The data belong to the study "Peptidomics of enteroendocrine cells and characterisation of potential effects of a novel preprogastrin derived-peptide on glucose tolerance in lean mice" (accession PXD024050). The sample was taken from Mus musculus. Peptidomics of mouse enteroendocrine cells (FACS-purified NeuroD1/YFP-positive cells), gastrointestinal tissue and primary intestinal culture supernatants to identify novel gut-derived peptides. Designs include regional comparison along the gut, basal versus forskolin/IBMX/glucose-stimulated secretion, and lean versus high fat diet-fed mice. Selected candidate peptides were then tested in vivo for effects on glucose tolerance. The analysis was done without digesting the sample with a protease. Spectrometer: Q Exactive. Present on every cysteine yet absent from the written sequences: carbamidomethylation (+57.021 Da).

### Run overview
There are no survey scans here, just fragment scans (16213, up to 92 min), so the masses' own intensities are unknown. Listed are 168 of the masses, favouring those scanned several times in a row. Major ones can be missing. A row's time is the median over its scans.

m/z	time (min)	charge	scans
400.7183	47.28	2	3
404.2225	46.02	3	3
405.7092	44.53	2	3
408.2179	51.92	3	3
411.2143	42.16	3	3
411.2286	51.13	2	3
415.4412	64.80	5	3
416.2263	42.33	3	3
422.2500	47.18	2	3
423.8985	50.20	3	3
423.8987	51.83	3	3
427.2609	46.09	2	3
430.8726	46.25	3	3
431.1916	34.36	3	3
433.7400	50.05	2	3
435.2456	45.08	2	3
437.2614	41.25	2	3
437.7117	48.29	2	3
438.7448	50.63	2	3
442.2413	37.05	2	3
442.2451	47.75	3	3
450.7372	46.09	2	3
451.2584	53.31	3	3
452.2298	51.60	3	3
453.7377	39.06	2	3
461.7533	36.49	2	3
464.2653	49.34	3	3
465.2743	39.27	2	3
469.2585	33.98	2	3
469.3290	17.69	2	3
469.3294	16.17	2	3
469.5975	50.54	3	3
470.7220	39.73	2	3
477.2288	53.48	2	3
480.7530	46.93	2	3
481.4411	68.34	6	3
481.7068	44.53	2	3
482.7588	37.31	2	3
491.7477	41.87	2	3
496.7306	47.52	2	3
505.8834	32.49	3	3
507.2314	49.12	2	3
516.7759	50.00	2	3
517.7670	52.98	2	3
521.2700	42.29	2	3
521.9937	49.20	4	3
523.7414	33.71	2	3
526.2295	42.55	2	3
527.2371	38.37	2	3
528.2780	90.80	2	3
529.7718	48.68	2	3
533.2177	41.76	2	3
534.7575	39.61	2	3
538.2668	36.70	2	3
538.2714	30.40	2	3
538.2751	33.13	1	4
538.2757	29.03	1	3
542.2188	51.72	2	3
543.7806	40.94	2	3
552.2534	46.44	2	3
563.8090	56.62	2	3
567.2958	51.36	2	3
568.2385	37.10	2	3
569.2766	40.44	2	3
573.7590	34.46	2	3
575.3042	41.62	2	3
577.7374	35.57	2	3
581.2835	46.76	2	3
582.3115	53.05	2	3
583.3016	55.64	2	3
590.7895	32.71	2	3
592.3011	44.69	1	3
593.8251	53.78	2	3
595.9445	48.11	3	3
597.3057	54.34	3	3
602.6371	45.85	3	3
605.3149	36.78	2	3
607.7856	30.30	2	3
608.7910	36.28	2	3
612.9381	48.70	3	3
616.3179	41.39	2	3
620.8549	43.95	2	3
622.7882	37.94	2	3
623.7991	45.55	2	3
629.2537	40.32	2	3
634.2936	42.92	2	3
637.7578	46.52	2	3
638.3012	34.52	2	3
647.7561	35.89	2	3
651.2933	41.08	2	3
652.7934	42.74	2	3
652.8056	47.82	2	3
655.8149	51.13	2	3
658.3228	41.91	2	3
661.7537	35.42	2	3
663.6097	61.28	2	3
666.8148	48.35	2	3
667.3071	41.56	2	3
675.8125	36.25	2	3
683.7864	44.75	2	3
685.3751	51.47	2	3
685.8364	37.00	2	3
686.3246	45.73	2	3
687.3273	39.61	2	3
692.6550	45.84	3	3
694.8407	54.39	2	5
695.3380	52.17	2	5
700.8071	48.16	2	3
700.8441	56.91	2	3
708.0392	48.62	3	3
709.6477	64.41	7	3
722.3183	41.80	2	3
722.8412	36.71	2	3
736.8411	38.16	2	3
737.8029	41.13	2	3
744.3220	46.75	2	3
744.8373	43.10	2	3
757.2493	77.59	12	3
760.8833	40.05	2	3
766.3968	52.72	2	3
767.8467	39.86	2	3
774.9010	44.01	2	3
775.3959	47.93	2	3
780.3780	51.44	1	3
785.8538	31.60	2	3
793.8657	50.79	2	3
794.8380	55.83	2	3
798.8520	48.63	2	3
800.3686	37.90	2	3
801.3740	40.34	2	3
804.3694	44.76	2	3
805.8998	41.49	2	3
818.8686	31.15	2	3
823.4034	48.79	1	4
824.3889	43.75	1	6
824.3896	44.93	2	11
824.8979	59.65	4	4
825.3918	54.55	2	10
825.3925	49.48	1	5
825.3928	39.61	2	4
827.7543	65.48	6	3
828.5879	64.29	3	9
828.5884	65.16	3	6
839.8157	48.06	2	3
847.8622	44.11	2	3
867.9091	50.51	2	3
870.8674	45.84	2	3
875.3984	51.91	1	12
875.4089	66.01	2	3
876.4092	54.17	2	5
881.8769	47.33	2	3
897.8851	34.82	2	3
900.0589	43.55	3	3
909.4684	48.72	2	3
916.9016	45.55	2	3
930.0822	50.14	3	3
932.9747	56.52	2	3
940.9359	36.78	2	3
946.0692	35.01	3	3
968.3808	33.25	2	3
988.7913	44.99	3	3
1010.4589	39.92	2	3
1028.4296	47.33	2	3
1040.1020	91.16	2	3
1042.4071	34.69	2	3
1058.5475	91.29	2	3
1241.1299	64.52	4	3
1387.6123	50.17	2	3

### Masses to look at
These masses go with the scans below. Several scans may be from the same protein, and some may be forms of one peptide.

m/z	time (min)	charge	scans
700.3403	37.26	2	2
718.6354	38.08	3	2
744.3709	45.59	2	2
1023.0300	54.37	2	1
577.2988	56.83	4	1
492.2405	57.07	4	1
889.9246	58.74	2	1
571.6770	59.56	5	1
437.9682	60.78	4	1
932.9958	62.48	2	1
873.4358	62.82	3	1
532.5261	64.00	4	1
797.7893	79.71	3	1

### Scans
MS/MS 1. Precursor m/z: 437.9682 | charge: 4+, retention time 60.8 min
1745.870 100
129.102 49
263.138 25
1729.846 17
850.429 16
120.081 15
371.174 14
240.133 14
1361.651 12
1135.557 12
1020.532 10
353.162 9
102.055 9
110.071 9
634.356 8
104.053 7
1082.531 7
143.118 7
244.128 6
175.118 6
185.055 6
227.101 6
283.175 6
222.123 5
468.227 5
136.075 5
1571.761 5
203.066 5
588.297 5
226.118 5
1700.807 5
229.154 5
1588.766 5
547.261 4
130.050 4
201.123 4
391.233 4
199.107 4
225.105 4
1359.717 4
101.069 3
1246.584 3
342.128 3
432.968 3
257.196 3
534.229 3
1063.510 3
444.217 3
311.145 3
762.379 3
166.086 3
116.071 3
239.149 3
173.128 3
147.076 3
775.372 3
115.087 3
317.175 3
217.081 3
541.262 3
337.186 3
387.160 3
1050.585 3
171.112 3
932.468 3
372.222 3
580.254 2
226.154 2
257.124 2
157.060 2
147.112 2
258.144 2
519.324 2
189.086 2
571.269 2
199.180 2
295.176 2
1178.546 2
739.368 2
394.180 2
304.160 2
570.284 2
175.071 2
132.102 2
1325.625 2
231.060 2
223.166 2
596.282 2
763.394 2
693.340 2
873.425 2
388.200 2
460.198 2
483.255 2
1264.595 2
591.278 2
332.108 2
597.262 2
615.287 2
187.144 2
Sequence: QKMPEDGLSEDKKPF
Confidence: 0.99
Peak assignments:
| m/z | ion |
|---|---|
| 166.086 | y1 |
| 263.138 | y2 |
| 391.233 | y3 |
| 519.324 | y4 |
| 634.356 | y5 |
| 763.394 | y6 |
| 850.429 | y7 |
| 1020.532 | y9 |
| 1135.557 | y10 |
| 1264.595 | y11 |
| 1361.651 | y12 |
| 388.200 | b3 |
| 1246.584 | y11-H2O |
| 239.149 | b2-H2O |
| 240.133 | b2-NH3 |
| 120.081 | b2-H2O^2 |
| 371.174 | b3-NH3 |
| 468.227 | b4-NH3 |
| 596.282 | b5-H2O |
| 597.262 | b5-NH3 |
| 258.144 | int. GLS |
| 332.108 | int. SED |
| 342.128 | int. PED |
| 372.222 | int. DKK |
| 460.198 | int. SEDK |
| 102.055 | imm E |
| 104.053 | imm M |

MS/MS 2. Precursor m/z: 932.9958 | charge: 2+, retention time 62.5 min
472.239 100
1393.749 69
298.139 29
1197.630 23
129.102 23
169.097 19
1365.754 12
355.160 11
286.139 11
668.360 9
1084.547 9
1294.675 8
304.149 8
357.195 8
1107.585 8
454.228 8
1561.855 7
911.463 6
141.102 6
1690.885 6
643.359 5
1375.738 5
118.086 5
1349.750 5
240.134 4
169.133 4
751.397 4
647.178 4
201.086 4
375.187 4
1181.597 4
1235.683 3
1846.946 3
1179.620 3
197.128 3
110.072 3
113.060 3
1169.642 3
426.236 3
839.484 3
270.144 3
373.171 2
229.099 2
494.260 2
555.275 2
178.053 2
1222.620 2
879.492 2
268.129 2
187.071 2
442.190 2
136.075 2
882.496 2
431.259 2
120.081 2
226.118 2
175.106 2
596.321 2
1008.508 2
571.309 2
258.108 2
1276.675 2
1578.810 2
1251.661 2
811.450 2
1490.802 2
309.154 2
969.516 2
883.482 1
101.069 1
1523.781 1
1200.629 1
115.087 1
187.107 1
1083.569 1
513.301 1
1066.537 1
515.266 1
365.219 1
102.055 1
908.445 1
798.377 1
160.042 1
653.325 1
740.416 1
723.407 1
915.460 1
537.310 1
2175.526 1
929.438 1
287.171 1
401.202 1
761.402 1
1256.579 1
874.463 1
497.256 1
Sequence: ASKPMKPAASDLPVPAEGV
Confidence: 0.99
Peak assignments:
| m/z | ion |
|---|---|
| 118.086 | y1 |
| 175.106 | y2 |
| 304.149 | y3 |
| 375.187 | y4 |
| 472.239 | y5 |
| 571.309 | y6 |
| 668.360 | y7 |
| 1222.620 | y13 |
| 1578.810 | y16 |
| 287.171 | b3 |
| 515.266 | b5 |
| 643.359 | b6 |
| 740.416 | b7 |
| 811.450 | b8 |
| 969.516 | b10 |
| 1084.547 | b11 |
| 1197.630 | b12 |
| 1294.675 | b13 |
| 1393.749 | b14 |
| 1490.802 | b15 |
| 1690.885 | b17 |
| 874.463 | b18^2 |
| 286.139 | y3-H2O |
| 454.228 | y5-H2O |
| 270.144 | b3-NH3 |
| 497.256 | b5-H2O |
| 1066.537 | b11-H2O |
| 1179.620 | b12-H2O |
| 1276.675 | b13-H2O |
| 1375.738 | b14-H2O |
| 1365.754 | a14 |
| 141.102 | int. PA-CO |
| 169.097 | int. PA |
| 169.133 | int. PV-CO |
| 187.071 | int. EG |
| 197.128 | int. PV |
| 201.086 | int. AE |
| 229.099 | int. PM |
| 240.134 | int. PAA |
| 258.108 | int. AEG |
| 298.139 | int. PAE |
| 355.160 | int. PAEG |
| 357.195 | int. KPM |
| 365.219 | int. PVPA |
| 442.190 | int. PAASD |
| 494.260 | int. PVPAE |
| 555.275 | int. PAASDL |
| 596.321 | int. PMKPAA |
| 102.055 | imm E |

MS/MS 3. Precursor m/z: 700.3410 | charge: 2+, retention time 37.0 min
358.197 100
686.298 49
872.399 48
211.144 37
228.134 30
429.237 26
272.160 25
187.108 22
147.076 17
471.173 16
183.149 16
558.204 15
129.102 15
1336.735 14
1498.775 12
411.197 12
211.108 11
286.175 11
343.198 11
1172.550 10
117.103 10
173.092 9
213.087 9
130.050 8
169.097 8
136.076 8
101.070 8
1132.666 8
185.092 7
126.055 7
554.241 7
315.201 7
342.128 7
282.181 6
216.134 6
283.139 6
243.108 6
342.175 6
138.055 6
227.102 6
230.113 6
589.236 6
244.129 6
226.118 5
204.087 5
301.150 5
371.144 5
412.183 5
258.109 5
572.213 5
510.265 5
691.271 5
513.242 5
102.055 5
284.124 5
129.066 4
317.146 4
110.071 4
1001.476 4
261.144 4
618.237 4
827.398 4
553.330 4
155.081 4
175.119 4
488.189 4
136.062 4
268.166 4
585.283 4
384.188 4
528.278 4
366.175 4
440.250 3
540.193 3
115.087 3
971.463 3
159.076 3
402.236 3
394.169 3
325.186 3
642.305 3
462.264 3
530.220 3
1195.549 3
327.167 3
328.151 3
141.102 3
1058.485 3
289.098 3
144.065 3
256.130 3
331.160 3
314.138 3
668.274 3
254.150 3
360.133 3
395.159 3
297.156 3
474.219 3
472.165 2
Sequence: VQNSVPDEESKPA
Confidence: 0.99
Peak assignments:
| m/z | ion |
|---|---|
| 187.108 | y2 |
| 315.201 | y3 |
| 402.236 | y4 |
| 872.399 | y8 |
| 971.463 | y9 |
| 1058.485 | y10 |
| 1172.550 | y11 |
| 228.134 | b2 |
| 342.175 | b3 |
| 528.278 | b5 |
| 169.097 | y2-H2O |
| 642.305 | y6-H2O |
| 211.108 | b2-NH3 |
| 411.197 | b4-H2O |
| 412.183 | b4-NH3 |
| 510.265 | b5-H2O |
| 1195.549 | b11-H2O |
| 283.139 | int. NSV-H2O |
| 301.150 | int. NSV |
| 342.128 | int. PDE |
| 471.173 | int. PDEE |
| 474.219 | int. EESK |
| 558.204 | int. PDEES |
| 686.298 | int. PDEESK |
| 101.070 | imm Q |
| 102.055 | imm E |

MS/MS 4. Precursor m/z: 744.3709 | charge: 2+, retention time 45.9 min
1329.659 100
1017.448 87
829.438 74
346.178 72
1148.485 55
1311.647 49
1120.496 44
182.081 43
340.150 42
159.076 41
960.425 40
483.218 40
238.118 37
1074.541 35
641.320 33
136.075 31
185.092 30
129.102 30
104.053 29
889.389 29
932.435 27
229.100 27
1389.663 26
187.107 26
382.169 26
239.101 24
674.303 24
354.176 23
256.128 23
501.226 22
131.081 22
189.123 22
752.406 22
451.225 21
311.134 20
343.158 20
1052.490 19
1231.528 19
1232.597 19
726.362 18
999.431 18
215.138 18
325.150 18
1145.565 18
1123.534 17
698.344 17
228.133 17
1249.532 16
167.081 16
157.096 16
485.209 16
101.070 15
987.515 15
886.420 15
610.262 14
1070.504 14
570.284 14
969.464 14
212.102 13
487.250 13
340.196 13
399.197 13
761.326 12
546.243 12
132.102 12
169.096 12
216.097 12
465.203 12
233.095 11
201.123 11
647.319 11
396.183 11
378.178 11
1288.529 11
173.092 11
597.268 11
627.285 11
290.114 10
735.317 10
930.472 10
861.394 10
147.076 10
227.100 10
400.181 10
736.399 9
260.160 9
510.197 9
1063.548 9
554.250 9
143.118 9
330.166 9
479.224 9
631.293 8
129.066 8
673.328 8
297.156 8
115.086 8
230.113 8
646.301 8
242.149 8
Sequence: SAPSASGTPNKETAGL
Confidence: 0.99
Peak assignments:
| m/z | ion |
|---|---|
| 132.102 | y1 |
| 189.123 | y2 |
| 260.160 | y3 |
| 829.438 | y8 |
| 930.472 | y9 |
| 987.515 | y10 |
| 1074.541 | y11 |
| 1145.565 | y12 |
| 1232.597 | y13 |
| 1329.659 | y14 |
| 159.076 | b2 |
| 256.128 | b3 |
| 343.158 | b4 |
| 501.226 | b6 |
| 242.149 | y3-H2O |
| 1311.647 | y14-H2O |
| 238.118 | b3-H2O |
| 325.150 | b4-H2O |
| 396.183 | b5-H2O |
| 483.218 | b6-H2O |
| 131.081 | a2 |
| 228.133 | a3 |
| 212.102 | int. TAG-H2O |
| 216.097 | int. ASG |
| 230.113 | int. TAG |
| 340.196 | int. PNK |
| 400.181 | int. PSASG |
| 570.284 | int. PNKET |
| 641.320 | int. PNKETA |
Probable second peptide in the scan: MGSNRGASQAGMTGY, 2+, precursor 744.32. Ions: y1 182.081, y2 239.101, y3 340.150, b5 546.243, b7 674.303, b9 889.389, b10 960.425, b11 1017.448, b12 1148.485, b13 1249.532

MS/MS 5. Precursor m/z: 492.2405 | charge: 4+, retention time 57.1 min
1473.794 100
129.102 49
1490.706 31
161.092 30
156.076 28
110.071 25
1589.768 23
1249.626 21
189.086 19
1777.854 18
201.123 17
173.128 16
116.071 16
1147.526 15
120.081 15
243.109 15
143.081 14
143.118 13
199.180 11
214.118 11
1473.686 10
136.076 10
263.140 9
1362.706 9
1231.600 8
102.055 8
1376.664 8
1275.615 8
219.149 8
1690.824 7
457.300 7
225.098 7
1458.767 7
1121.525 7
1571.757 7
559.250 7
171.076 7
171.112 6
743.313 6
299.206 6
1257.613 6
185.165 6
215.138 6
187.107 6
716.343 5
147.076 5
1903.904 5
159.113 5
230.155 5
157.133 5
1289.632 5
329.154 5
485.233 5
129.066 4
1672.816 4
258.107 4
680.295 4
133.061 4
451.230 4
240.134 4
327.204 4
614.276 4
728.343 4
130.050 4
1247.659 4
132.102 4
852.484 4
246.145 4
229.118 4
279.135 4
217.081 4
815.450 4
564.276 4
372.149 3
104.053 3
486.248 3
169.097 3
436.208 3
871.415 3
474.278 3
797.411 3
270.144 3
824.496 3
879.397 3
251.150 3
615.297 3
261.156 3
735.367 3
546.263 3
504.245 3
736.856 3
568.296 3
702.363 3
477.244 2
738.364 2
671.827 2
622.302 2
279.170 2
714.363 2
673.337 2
Sequence: TSSTVNTKFEKEELESH
Confidence: 0.99
Peak assignments:
| m/z | ion |
|---|---|
| 156.076 | y1 |
| 243.109 | y2 |
| 372.149 | y3 |
| 485.233 | y4 |
| 614.276 | y5 |
| 743.313 | y6 |
| 871.415 | y7 |
| 436.208 | y7^2 |
| 1147.526 | y9 |
| 1275.615 | y10 |
| 1376.664 | y11 |
| 1490.706 | y12 |
| 1589.768 | y13 |
| 1690.824 | y14 |
| 564.276 | y14^3 |
| 1777.854 | y15 |
| 622.302 | y16^3 |
| 189.086 | b2 |
| 225.098 | y2-H2O |
| 1257.613 | y10-H2O |
| 1473.686 | y12-NH3 |
| 736.856 | y12-H2O^2 |
| 1571.757 | y13-H2O |
| 1672.816 | y14-H2O |
| 171.076 | b2-H2O |
| 258.107 | b3-H2O |
| 161.092 | a2 |
| 102.055 | imm E |
| 110.071 | imm H |
| 120.081 | imm F |

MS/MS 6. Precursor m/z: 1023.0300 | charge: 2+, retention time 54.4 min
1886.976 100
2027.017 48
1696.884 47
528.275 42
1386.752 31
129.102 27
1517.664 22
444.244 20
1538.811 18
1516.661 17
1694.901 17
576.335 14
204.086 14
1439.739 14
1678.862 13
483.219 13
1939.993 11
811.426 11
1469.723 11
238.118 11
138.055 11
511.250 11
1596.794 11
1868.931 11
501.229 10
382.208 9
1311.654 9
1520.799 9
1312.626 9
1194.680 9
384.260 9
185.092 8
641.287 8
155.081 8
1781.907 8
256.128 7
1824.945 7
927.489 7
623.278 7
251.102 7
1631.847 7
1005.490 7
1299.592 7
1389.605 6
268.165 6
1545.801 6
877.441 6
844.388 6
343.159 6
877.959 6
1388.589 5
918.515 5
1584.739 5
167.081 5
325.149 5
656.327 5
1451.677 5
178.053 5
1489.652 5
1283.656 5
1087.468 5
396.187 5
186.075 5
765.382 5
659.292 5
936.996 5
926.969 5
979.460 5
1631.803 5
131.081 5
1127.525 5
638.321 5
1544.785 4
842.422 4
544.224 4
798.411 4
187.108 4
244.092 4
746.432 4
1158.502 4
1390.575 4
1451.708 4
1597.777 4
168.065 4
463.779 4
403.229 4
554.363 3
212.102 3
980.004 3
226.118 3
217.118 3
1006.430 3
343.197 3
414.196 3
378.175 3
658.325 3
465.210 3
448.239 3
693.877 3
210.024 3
Against scan 4, the neutral mass is about 557.32 Da heavier. Recurring here: that scan's b3, b4 and b6. Shifted by that mass: scan 4's y2 to 746.432 (y8 here), y8 to 1386.752 (y14 here), y11 to 1631.847 (y17 here), y14 to 1886.976 (y20 here).
Sequence: SAPSASGTPNKETAGLKVGVSS
Confidence: 0.98
Peak assignments:
| m/z | ion |
|---|---|
| 448.239 | y5 |
| 576.335 | y6 |
| 746.432 | y8 |
| 918.515 | y10 |
| 1386.752 | y14 |
| 693.877 | y14^2 |
| 1631.847 | y17 |
| 1886.976 | y20 |
| 256.128 | b3 |
| 343.159 | b4 |
| 414.196 | b5 |
| 501.229 | b6 |
| 659.292 | b8 |
| 1127.525 | b12 |
| 1299.592 | b14 |
| 1469.723 | b16 |
| 1696.884 | b18 |
| 877.441 | b19^2 |
| 926.969 | b20^2 |
| 1939.993 | b21 |
| 1868.931 | y20-H2O |
| 238.118 | b3-H2O |
| 325.149 | b4-H2O |
| 396.187 | b5-H2O |
| 483.219 | b6-H2O |
| 641.287 | b8-H2O |
| 1451.708 | b16-H2O |
| 1678.862 | b18-H2O |
| 131.081 | a2 |
| 343.197 | int. TAGL |
| 384.260 | int. KVGV |

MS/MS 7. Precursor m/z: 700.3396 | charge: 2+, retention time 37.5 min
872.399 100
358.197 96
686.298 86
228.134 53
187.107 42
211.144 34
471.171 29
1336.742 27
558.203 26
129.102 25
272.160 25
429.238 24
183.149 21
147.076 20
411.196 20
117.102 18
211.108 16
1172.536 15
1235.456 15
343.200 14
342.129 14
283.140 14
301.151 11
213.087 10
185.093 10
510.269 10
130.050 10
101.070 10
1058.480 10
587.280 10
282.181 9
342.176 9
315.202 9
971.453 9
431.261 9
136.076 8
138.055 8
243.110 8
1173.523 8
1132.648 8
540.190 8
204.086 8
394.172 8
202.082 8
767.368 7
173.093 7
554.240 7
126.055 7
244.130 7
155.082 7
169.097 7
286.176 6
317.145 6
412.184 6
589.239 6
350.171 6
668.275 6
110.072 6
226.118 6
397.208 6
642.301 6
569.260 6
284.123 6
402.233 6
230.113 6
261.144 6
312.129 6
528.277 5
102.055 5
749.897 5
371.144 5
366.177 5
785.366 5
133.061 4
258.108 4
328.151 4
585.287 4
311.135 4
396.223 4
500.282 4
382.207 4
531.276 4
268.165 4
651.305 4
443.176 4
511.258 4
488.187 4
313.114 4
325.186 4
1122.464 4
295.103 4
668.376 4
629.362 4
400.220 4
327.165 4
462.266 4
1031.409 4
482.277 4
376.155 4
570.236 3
Same precursor as scan 3. The peaks in common include that scan's b2, b3, b5, y2, y3, y4, y8 and y11.
Sequence: VQNSVPDEESKPA
Confidence: 0.99
Peak assignments:
| m/z | ion |
|---|---|
| 187.107 | y2 |
| 315.202 | y3 |
| 402.233 | y4 |
| 531.276 | y5 |
| 872.399 | y8 |
| 1172.536 | y11 |
| 228.134 | b2 |
| 342.176 | b3 |
| 528.277 | b5 |
| 169.097 | y2-H2O |
| 642.301 | y6-H2O |
| 211.108 | b2-NH3 |
| 411.196 | b4-H2O |
| 412.184 | b4-NH3 |
| 510.269 | b5-H2O |
| 500.282 | a5 |
| 283.140 | int. NSV-H2O |
| 301.151 | int. NSV |
| 342.129 | int. PDE |
| 471.171 | int. PDEE |
| 558.203 | int. PDEES |
| 686.298 | int. PDEESK |
| 101.070 | imm Q |
| 102.055 | imm E |

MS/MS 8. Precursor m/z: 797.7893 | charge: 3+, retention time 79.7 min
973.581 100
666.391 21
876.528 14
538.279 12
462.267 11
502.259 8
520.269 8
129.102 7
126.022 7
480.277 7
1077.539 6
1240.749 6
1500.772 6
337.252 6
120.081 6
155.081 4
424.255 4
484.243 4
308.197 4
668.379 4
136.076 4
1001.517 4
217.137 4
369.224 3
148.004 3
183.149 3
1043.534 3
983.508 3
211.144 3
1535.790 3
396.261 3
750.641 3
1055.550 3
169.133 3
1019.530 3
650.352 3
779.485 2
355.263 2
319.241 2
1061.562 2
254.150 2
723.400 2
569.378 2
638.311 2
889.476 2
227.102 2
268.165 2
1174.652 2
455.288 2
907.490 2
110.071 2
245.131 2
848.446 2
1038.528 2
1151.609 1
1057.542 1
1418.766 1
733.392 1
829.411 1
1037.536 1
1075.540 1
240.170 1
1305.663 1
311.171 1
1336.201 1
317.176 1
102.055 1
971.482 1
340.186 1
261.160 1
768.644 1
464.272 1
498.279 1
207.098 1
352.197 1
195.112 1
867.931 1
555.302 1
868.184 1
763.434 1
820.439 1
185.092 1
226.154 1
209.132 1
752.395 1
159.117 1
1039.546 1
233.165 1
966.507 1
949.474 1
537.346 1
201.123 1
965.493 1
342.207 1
Sequence: IMPGVGLPELGSPGLPPLPSLPPR
Confidence: 0.90
Peak assignments:
| m/z | ion |
|---|---|
| 369.224 | y3 |
| 666.391 | y6 |
| 876.528 | y8 |
| 973.581 | y9 |
| 1240.749 | y12 |
| 245.131 | b2 |
| 498.279 | b5 |
| 668.379 | b7 |
| 1151.609 | b12 |
| 1418.766 | b15 |
| 352.197 | y3-NH3 |
| 217.137 | a2 |
| 155.081 | int. PG |
| 183.149 | int. LP-CO |
| 185.092 | int. SP |
| 195.112 | int. PP |
| 201.123 | int. SL |
| 211.144 | int. LP |
| 227.102 | int. PE |
| 254.150 | int. PGV |
| 268.165 | int. GLP |
| 308.197 | int. LPP |
| 311.171 | int. PGVG |
| 340.186 | int. LPE |
| 424.255 | int. PGVGL |
| 462.267 | int. PGLPP |
| 102.055 | imm E |

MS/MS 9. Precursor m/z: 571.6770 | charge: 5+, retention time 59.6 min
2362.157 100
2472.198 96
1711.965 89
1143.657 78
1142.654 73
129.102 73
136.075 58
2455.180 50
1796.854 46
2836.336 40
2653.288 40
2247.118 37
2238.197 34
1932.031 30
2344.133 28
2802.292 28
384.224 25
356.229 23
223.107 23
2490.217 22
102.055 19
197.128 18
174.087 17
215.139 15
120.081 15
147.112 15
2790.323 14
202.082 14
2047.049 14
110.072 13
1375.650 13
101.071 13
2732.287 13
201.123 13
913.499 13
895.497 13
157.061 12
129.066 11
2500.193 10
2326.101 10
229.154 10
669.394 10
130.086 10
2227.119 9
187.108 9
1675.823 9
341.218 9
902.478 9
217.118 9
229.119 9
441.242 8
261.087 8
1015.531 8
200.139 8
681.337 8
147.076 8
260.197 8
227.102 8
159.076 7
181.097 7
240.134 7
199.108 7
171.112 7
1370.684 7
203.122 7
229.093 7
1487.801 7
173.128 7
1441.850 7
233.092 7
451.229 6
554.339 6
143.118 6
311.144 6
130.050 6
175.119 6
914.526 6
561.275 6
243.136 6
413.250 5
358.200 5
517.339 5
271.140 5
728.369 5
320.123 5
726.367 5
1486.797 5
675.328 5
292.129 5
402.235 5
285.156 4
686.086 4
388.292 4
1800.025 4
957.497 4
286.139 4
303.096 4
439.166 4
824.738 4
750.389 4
Sequence: NSYQDAEDKKKEEKEEEEQEKLK
Confidence: 0.99
Peak assignments:
| m/z | ion |
|---|---|
| 147.112 | y1 |
| 260.197 | y2 |
| 388.292 | y3 |
| 517.339 | y4 |
| 1675.823 | y13 |
| 902.478 | y14^2 |
| 1932.031 | y15 |
| 2047.049 | y16 |
| 2247.118 | y18 |
| 2362.157 | y19 |
| 2490.217 | y20 |
| 2653.288 | y21 |
| 202.082 | b2 |
| 129.102 | y1-H2O |
| 130.086 | y1-NH3 |
| 1015.531 | y16-NH3^2 |
| 2344.133 | y19-H2O |
| 2472.198 | y20-H2O |
| 174.087 | a2 |
| 101.071 | imm Q |
| 102.055 | imm E |
| 136.075 | imm Y |

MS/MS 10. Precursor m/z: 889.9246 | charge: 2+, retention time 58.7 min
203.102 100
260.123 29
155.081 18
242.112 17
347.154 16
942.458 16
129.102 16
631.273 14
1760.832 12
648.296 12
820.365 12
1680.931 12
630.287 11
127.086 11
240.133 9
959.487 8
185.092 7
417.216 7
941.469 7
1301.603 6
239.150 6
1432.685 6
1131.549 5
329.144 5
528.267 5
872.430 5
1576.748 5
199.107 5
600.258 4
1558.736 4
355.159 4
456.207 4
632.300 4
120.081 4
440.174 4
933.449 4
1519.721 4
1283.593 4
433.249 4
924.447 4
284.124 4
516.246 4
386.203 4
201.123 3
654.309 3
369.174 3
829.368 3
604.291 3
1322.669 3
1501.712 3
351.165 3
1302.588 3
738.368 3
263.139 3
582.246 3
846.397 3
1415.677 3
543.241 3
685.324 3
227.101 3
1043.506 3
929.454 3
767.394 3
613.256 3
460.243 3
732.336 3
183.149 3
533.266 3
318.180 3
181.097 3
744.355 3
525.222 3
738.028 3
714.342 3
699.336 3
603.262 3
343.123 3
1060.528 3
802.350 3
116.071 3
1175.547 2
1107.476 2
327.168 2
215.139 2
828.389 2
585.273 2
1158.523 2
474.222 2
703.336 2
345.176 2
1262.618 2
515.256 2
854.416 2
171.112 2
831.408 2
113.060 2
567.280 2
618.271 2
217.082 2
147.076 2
Sequence: QKEFDPTITDGSLSGPS
Confidence: 0.99
Peak assignments:
| m/z | ion |
|---|---|
| 203.102 | y2 |
| 260.123 | y3 |
| 347.154 | y4 |
| 460.243 | y5 |
| 604.291 | y7 |
| 820.365 | y9 |
| 933.449 | y10 |
| 1131.549 | y12 |
| 386.203 | b3 |
| 533.266 | b4 |
| 648.296 | b5 |
| 846.397 | b7 |
| 959.487 | b8 |
| 1060.528 | b9 |
| 1175.547 | b10 |
| 1432.685 | b13 |
| 1519.721 | b14 |
| 1576.748 | b15 |
| 185.092 | y2-H2O |
| 242.112 | y3-H2O |
| 329.144 | y4-H2O |
| 802.350 | y9-H2O |
| 239.150 | b2-H2O |
| 240.133 | b2-NH3 |
| 369.174 | b3-NH3 |
| 515.256 | b4-H2O |
| 516.246 | b4-NH3 |
| 630.287 | b5-H2O |
| 631.273 | b5-NH3 |
| 828.389 | b7-H2O |
| 829.368 | b7-NH3 |
| 941.469 | b8-H2O |
| 942.458 | b8-NH3 |
| 1043.506 | b9-NH3 |
| 1158.523 | b10-NH3 |
| 1301.603 | b12-H2O |
| 1302.588 | b12-NH3 |
| 1501.712 | b14-H2O |
| 1558.736 | b15-H2O |
| 127.086 | int. GP-CO |
| 155.081 | int. GP |
| 171.112 | int. PT-CO |
| 181.097 | int. PT-H2O |
| 199.107 | int. PT |
| 201.123 | int. SL |
| 215.139 | int. TI |
| 217.082 | int. TD |
| 345.176 | int. GSLS |
| 528.267 | int. PTITD |
| 120.081 | imm F |

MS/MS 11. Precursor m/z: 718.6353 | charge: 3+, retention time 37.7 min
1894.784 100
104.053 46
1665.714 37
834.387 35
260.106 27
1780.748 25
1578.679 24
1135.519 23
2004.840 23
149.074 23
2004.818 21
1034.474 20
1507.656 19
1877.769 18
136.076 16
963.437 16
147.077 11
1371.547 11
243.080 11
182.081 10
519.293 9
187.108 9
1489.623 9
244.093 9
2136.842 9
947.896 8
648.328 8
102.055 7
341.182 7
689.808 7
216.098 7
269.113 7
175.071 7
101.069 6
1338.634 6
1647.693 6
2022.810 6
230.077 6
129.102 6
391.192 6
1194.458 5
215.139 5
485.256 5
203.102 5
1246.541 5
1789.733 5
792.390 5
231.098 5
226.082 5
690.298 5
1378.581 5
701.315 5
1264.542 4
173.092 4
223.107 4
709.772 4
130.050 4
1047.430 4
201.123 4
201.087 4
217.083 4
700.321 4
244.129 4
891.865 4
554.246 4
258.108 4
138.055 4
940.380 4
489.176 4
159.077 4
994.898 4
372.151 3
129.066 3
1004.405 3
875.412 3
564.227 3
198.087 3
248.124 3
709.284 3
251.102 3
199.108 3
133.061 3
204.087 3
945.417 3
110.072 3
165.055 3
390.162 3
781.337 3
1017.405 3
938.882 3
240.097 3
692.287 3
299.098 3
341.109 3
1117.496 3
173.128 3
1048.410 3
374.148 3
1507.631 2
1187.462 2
Sequence: MQNDSAENETAEGEEKRES
Confidence: 0.99
Peak assignments:
| m/z | ion |
|---|---|
| 391.192 | y3 |
| 519.293 | y4 |
| 648.328 | y5 |
| 834.387 | y7 |
| 963.437 | y8 |
| 1034.474 | y9 |
| 1135.519 | y10 |
| 1264.542 | y11 |
| 689.808 | y12^2 |
| 1507.656 | y13 |
| 1578.679 | y14 |
| 1665.714 | y15 |
| 1780.748 | y16 |
| 1894.784 | y17 |
| 947.896 | y17^2 |
| 260.106 | b2 |
| 374.148 | b3 |
| 489.176 | b4 |
| 217.083 | y2-H2O |
| 945.417 | y8-H2O |
| 1117.496 | y10-H2O |
| 1246.541 | y11-H2O |
| 1489.623 | y13-H2O |
| 781.337 | y14-NH3^2 |
| 1647.693 | y15-H2O |
| 1877.769 | y17-NH3 |
| 938.882 | y17-H2O^2 |
| 2004.840 | y18-H2O |
| 243.080 | b2-NH3 |
| 159.077 | int. SA |
| 173.092 | int. TA |
| 201.087 | int. AE |
| 203.102 | int. ET-CO |
| 216.098 | int. EN-CO |
| 226.082 | int. EN-H2O |
| 230.077 | int. ND |
| 231.098 | int. ET |
| 240.097 | int. AEG-H2O |
| 244.093 | int. EN |
| 258.108 | int. AEG |
| 102.055 | imm E |
| 104.053 | imm M |

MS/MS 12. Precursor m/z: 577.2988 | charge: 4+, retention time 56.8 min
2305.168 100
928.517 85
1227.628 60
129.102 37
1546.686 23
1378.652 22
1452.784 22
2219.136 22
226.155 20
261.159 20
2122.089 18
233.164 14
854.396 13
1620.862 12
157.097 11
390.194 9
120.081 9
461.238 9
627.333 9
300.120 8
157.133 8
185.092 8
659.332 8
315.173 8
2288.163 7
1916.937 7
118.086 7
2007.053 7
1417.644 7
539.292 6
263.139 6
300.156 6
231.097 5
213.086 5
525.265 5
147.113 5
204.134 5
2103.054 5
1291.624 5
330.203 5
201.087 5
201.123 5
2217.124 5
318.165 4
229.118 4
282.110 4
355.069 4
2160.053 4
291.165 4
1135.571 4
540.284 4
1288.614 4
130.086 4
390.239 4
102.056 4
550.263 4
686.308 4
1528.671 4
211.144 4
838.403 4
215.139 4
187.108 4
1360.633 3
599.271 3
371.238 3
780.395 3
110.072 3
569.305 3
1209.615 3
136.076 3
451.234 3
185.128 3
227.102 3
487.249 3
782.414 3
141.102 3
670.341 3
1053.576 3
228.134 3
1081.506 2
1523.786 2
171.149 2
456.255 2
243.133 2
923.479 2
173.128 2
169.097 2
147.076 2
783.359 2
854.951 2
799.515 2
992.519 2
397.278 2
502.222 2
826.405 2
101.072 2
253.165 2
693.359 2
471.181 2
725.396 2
Sequence: SPDGNKSPAPKPSDLRPGDVSGK
Confidence: 0.99
Peak assignments:
| m/z | ion |
|---|---|
| 147.113 | y1 |
| 204.134 | y2 |
| 291.165 | y3 |
| 390.239 | y4 |
| 659.332 | y7 |
| 928.517 | y9 |
| 1227.628 | y12 |
| 1452.784 | y14 |
| 1620.862 | y16 |
| 2007.053 | y20 |
| 2122.089 | y21 |
| 2219.136 | y22 |
| 185.092 | b2 |
| 300.120 | b3 |
| 471.181 | b5 |
| 599.271 | b6 |
| 686.308 | b7 |
| 783.359 | b8 |
| 854.396 | b9 |
| 540.284 | b11^2 |
| 1378.652 | b14 |
| 1916.937 | b19 |
| 2103.054 | b21 |
| 2160.053 | b22 |
| 129.102 | y1-H2O |
| 130.086 | y1-NH3 |
| 187.108 | y2-NH3 |
| 487.249 | y5-H2O |
| 456.255 | y9-NH3^2 |
| 1209.615 | y12-H2O |
| 282.110 | b3-H2O |
| 1360.633 | b14-H2O |
| 157.097 | a2 |
| 826.405 | a9 |
| 141.102 | int. PA-CO |
| 169.097 | int. PA |
| 201.123 | int. DL-CO |
| 213.086 | int. PD |
| 226.155 | int. PK |
| 229.118 | int. DL |
| 525.265 | int. PKPSD |
| 569.305 | int. PSDLR |

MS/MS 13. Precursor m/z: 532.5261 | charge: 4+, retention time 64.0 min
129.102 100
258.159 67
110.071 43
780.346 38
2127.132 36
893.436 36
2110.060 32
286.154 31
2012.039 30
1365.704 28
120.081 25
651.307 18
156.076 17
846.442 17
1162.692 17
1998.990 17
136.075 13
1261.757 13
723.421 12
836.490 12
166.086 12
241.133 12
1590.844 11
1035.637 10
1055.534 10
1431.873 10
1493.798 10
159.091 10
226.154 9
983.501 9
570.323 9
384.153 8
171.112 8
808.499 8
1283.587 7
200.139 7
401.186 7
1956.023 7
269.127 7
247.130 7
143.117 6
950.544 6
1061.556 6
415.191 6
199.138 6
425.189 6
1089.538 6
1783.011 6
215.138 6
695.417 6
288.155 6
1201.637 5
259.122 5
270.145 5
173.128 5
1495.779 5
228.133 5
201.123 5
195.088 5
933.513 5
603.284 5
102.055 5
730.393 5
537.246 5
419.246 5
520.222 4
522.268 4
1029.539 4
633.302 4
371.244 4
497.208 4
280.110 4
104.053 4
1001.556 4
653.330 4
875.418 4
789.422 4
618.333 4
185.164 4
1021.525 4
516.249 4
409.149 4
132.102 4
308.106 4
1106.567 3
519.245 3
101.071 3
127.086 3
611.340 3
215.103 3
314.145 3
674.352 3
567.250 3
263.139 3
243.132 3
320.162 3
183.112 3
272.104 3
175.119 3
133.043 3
Sequence: KCFTPKGSSLKIEERAEF
Confidence: 0.99
Peak assignments:
| m/z | ion |
|---|---|
| 166.086 | y1 |
| 522.268 | y4 |
| 651.307 | y5 |
| 780.346 | y6 |
| 893.436 | y7 |
| 1021.525 | y8 |
| 1365.704 | y12 |
| 1493.798 | y13 |
| 1590.844 | y14 |
| 846.442 | y15^2 |
| 1998.990 | y17 |
| 537.246 | b4 |
| 269.127 | b4^2 |
| 1106.567 | b10 |
| 633.302 | y5-H2O |
| 875.418 | y7-H2O |
| 674.352 | y12-H2O^2 |
| 272.104 | b2-NH3 |
| 519.245 | b4-H2O |
| 520.222 | b4-NH3 |
| 1089.538 | b10-NH3 |
| 730.393 | b13-NH3^2 |
| 270.145 | int. SSL-H2O |
| 288.155 | int. SSL |
| 415.191 | int. EER |
| 570.323 | int. PKGSSL |
| 102.055 | imm E |
| 120.081 | imm F |
| 133.043 | imm C(cam) |

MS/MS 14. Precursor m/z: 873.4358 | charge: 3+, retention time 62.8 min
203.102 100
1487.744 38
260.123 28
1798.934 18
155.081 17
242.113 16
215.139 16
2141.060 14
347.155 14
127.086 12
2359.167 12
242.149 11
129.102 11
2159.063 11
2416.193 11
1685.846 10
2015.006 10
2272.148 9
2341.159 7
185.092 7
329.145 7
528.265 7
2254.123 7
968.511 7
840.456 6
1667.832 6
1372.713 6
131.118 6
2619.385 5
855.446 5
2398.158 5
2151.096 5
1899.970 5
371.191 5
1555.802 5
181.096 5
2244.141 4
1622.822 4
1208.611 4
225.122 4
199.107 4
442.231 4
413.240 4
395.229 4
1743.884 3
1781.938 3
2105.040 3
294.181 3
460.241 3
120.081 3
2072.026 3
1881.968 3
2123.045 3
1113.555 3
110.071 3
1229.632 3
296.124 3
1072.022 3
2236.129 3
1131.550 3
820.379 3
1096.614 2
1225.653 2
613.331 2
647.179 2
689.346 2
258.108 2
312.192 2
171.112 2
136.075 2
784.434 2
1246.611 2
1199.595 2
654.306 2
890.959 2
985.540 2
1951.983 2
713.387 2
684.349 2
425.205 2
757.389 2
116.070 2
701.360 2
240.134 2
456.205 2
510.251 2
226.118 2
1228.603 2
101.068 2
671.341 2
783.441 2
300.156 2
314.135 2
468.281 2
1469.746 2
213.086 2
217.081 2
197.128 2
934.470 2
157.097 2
Against scan 10, the neutral mass is about 839.45 Da heavier. Shared peaks include scan 10's y2, y3, y4, y5, y9 and y12. Moved by the same mass: scan 10's b3 to 1225.653 (b10 here), b4 to 1372.713 (b11 here), b5 to 1487.744 (b12 here), b7 to 1685.846 (b14 here), b8 to 1798.934 (b15 here).
Sequence: LQEALERQKEFDPTITDGSLSGPS
Confidence: 0.99
Peak assignments:
| m/z | ion |
|---|---|
| 203.102 | y2 |
| 260.123 | y3 |
| 347.155 | y4 |
| 460.241 | y5 |
| 820.379 | y9 |
| 1131.550 | y12 |
| 242.149 | b2 |
| 371.191 | b3 |
| 442.231 | b4 |
| 684.349 | b6 |
| 840.456 | b7 |
| 968.511 | b8 |
| 1096.614 | b9 |
| 1225.653 | b10 |
| 613.331 | b10^2 |
| 1372.713 | b11 |
| 1487.744 | b12 |
| 1685.846 | b14 |
| 1798.934 | b15 |
| 1899.970 | b16 |
| 2015.006 | b17 |
| 2072.026 | b18 |
| 2159.063 | b19 |
| 2272.148 | b20 |
| 2359.167 | b21 |
| 2416.193 | b22 |
| 1208.611 | b22^2 |
| 185.092 | y2-H2O |
| 242.113 | y3-H2O |
| 329.145 | y4-H2O |
| 1113.555 | y12-H2O |
| 225.122 | b2-NH3 |
| 425.205 | b4-NH3 |
| 1469.746 | b12-H2O |
| 1667.832 | b14-H2O |
| 890.959 | b15-H2O^2 |
| 1881.968 | b16-H2O |
| 2141.060 | b19-H2O |
| 2254.123 | b20-H2O |
| 2341.159 | b21-H2O |
| 2398.158 | b22-H2O |
| 1199.595 | b22-H2O^2 |
| 2244.141 | a20 |
| 127.086 | int. GP-CO |
| 155.081 | int. GP |
| 171.112 | int. PT-CO |
| 181.096 | int. PT-H2O |
| 197.128 | int. TI-H2O |
| 199.107 | int. PT |
| 213.086 | int. DP |
| 215.139 | int. TI |
| 217.081 | int. TD |
| 258.108 | int. QE |
| 294.181 | int. PTI-H2O |
| 296.124 | int. DPT-H2O |
| 312.192 | int. PTI |
| 314.135 | int. DPT |
| 413.240 | int. PTIT |
| 528.265 | int. PTITD |
| 120.081 | imm F |

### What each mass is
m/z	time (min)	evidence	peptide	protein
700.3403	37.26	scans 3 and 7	VQNSVPDEESKPA	Cald1
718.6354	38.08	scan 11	MQNDSAENETAEGEEKRES	Cald1
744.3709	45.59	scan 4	SAPSASGTPNKETAGL	Cald1
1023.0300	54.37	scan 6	SAPSASGTPNKETAGLKVGVSS	Cald1
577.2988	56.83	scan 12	SPDGNKSPAPKPSDLRPGDVSGK	Cald1
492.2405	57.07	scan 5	TSSTVNTKFEKEELESH	Slc4a7
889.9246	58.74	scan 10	QKEFDPTITDGSLSGPS	Cald1
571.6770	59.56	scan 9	NSYQDAEDKKKEEKEEEEQEKLK	Cald1
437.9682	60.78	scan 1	QKMPEDGLSEDKKPF	Cald1
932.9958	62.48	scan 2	ASKPMKPAASDLPVPAEGV	Cald1
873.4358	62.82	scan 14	LQEALERQKEFDPTITDGSLSGPS	Cald1
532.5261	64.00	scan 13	KCFTPKGSSLKIEERAEF	Cald1
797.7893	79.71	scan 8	IMPGVGLPELGSPGLPPLPSLPPR	Gorasp2

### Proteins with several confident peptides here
- Scans 1, 2, 3, 4, 6, 7, 9, 10, 11, 12, 13 and 14: 11 peptides of Caldesmon 1 (Cald1, E9QA15). These scans cover residues 70-82, 111-134, 137-155, 175-197, 596-628, 666-684, 698-719 and 728-750 of its 768 residues.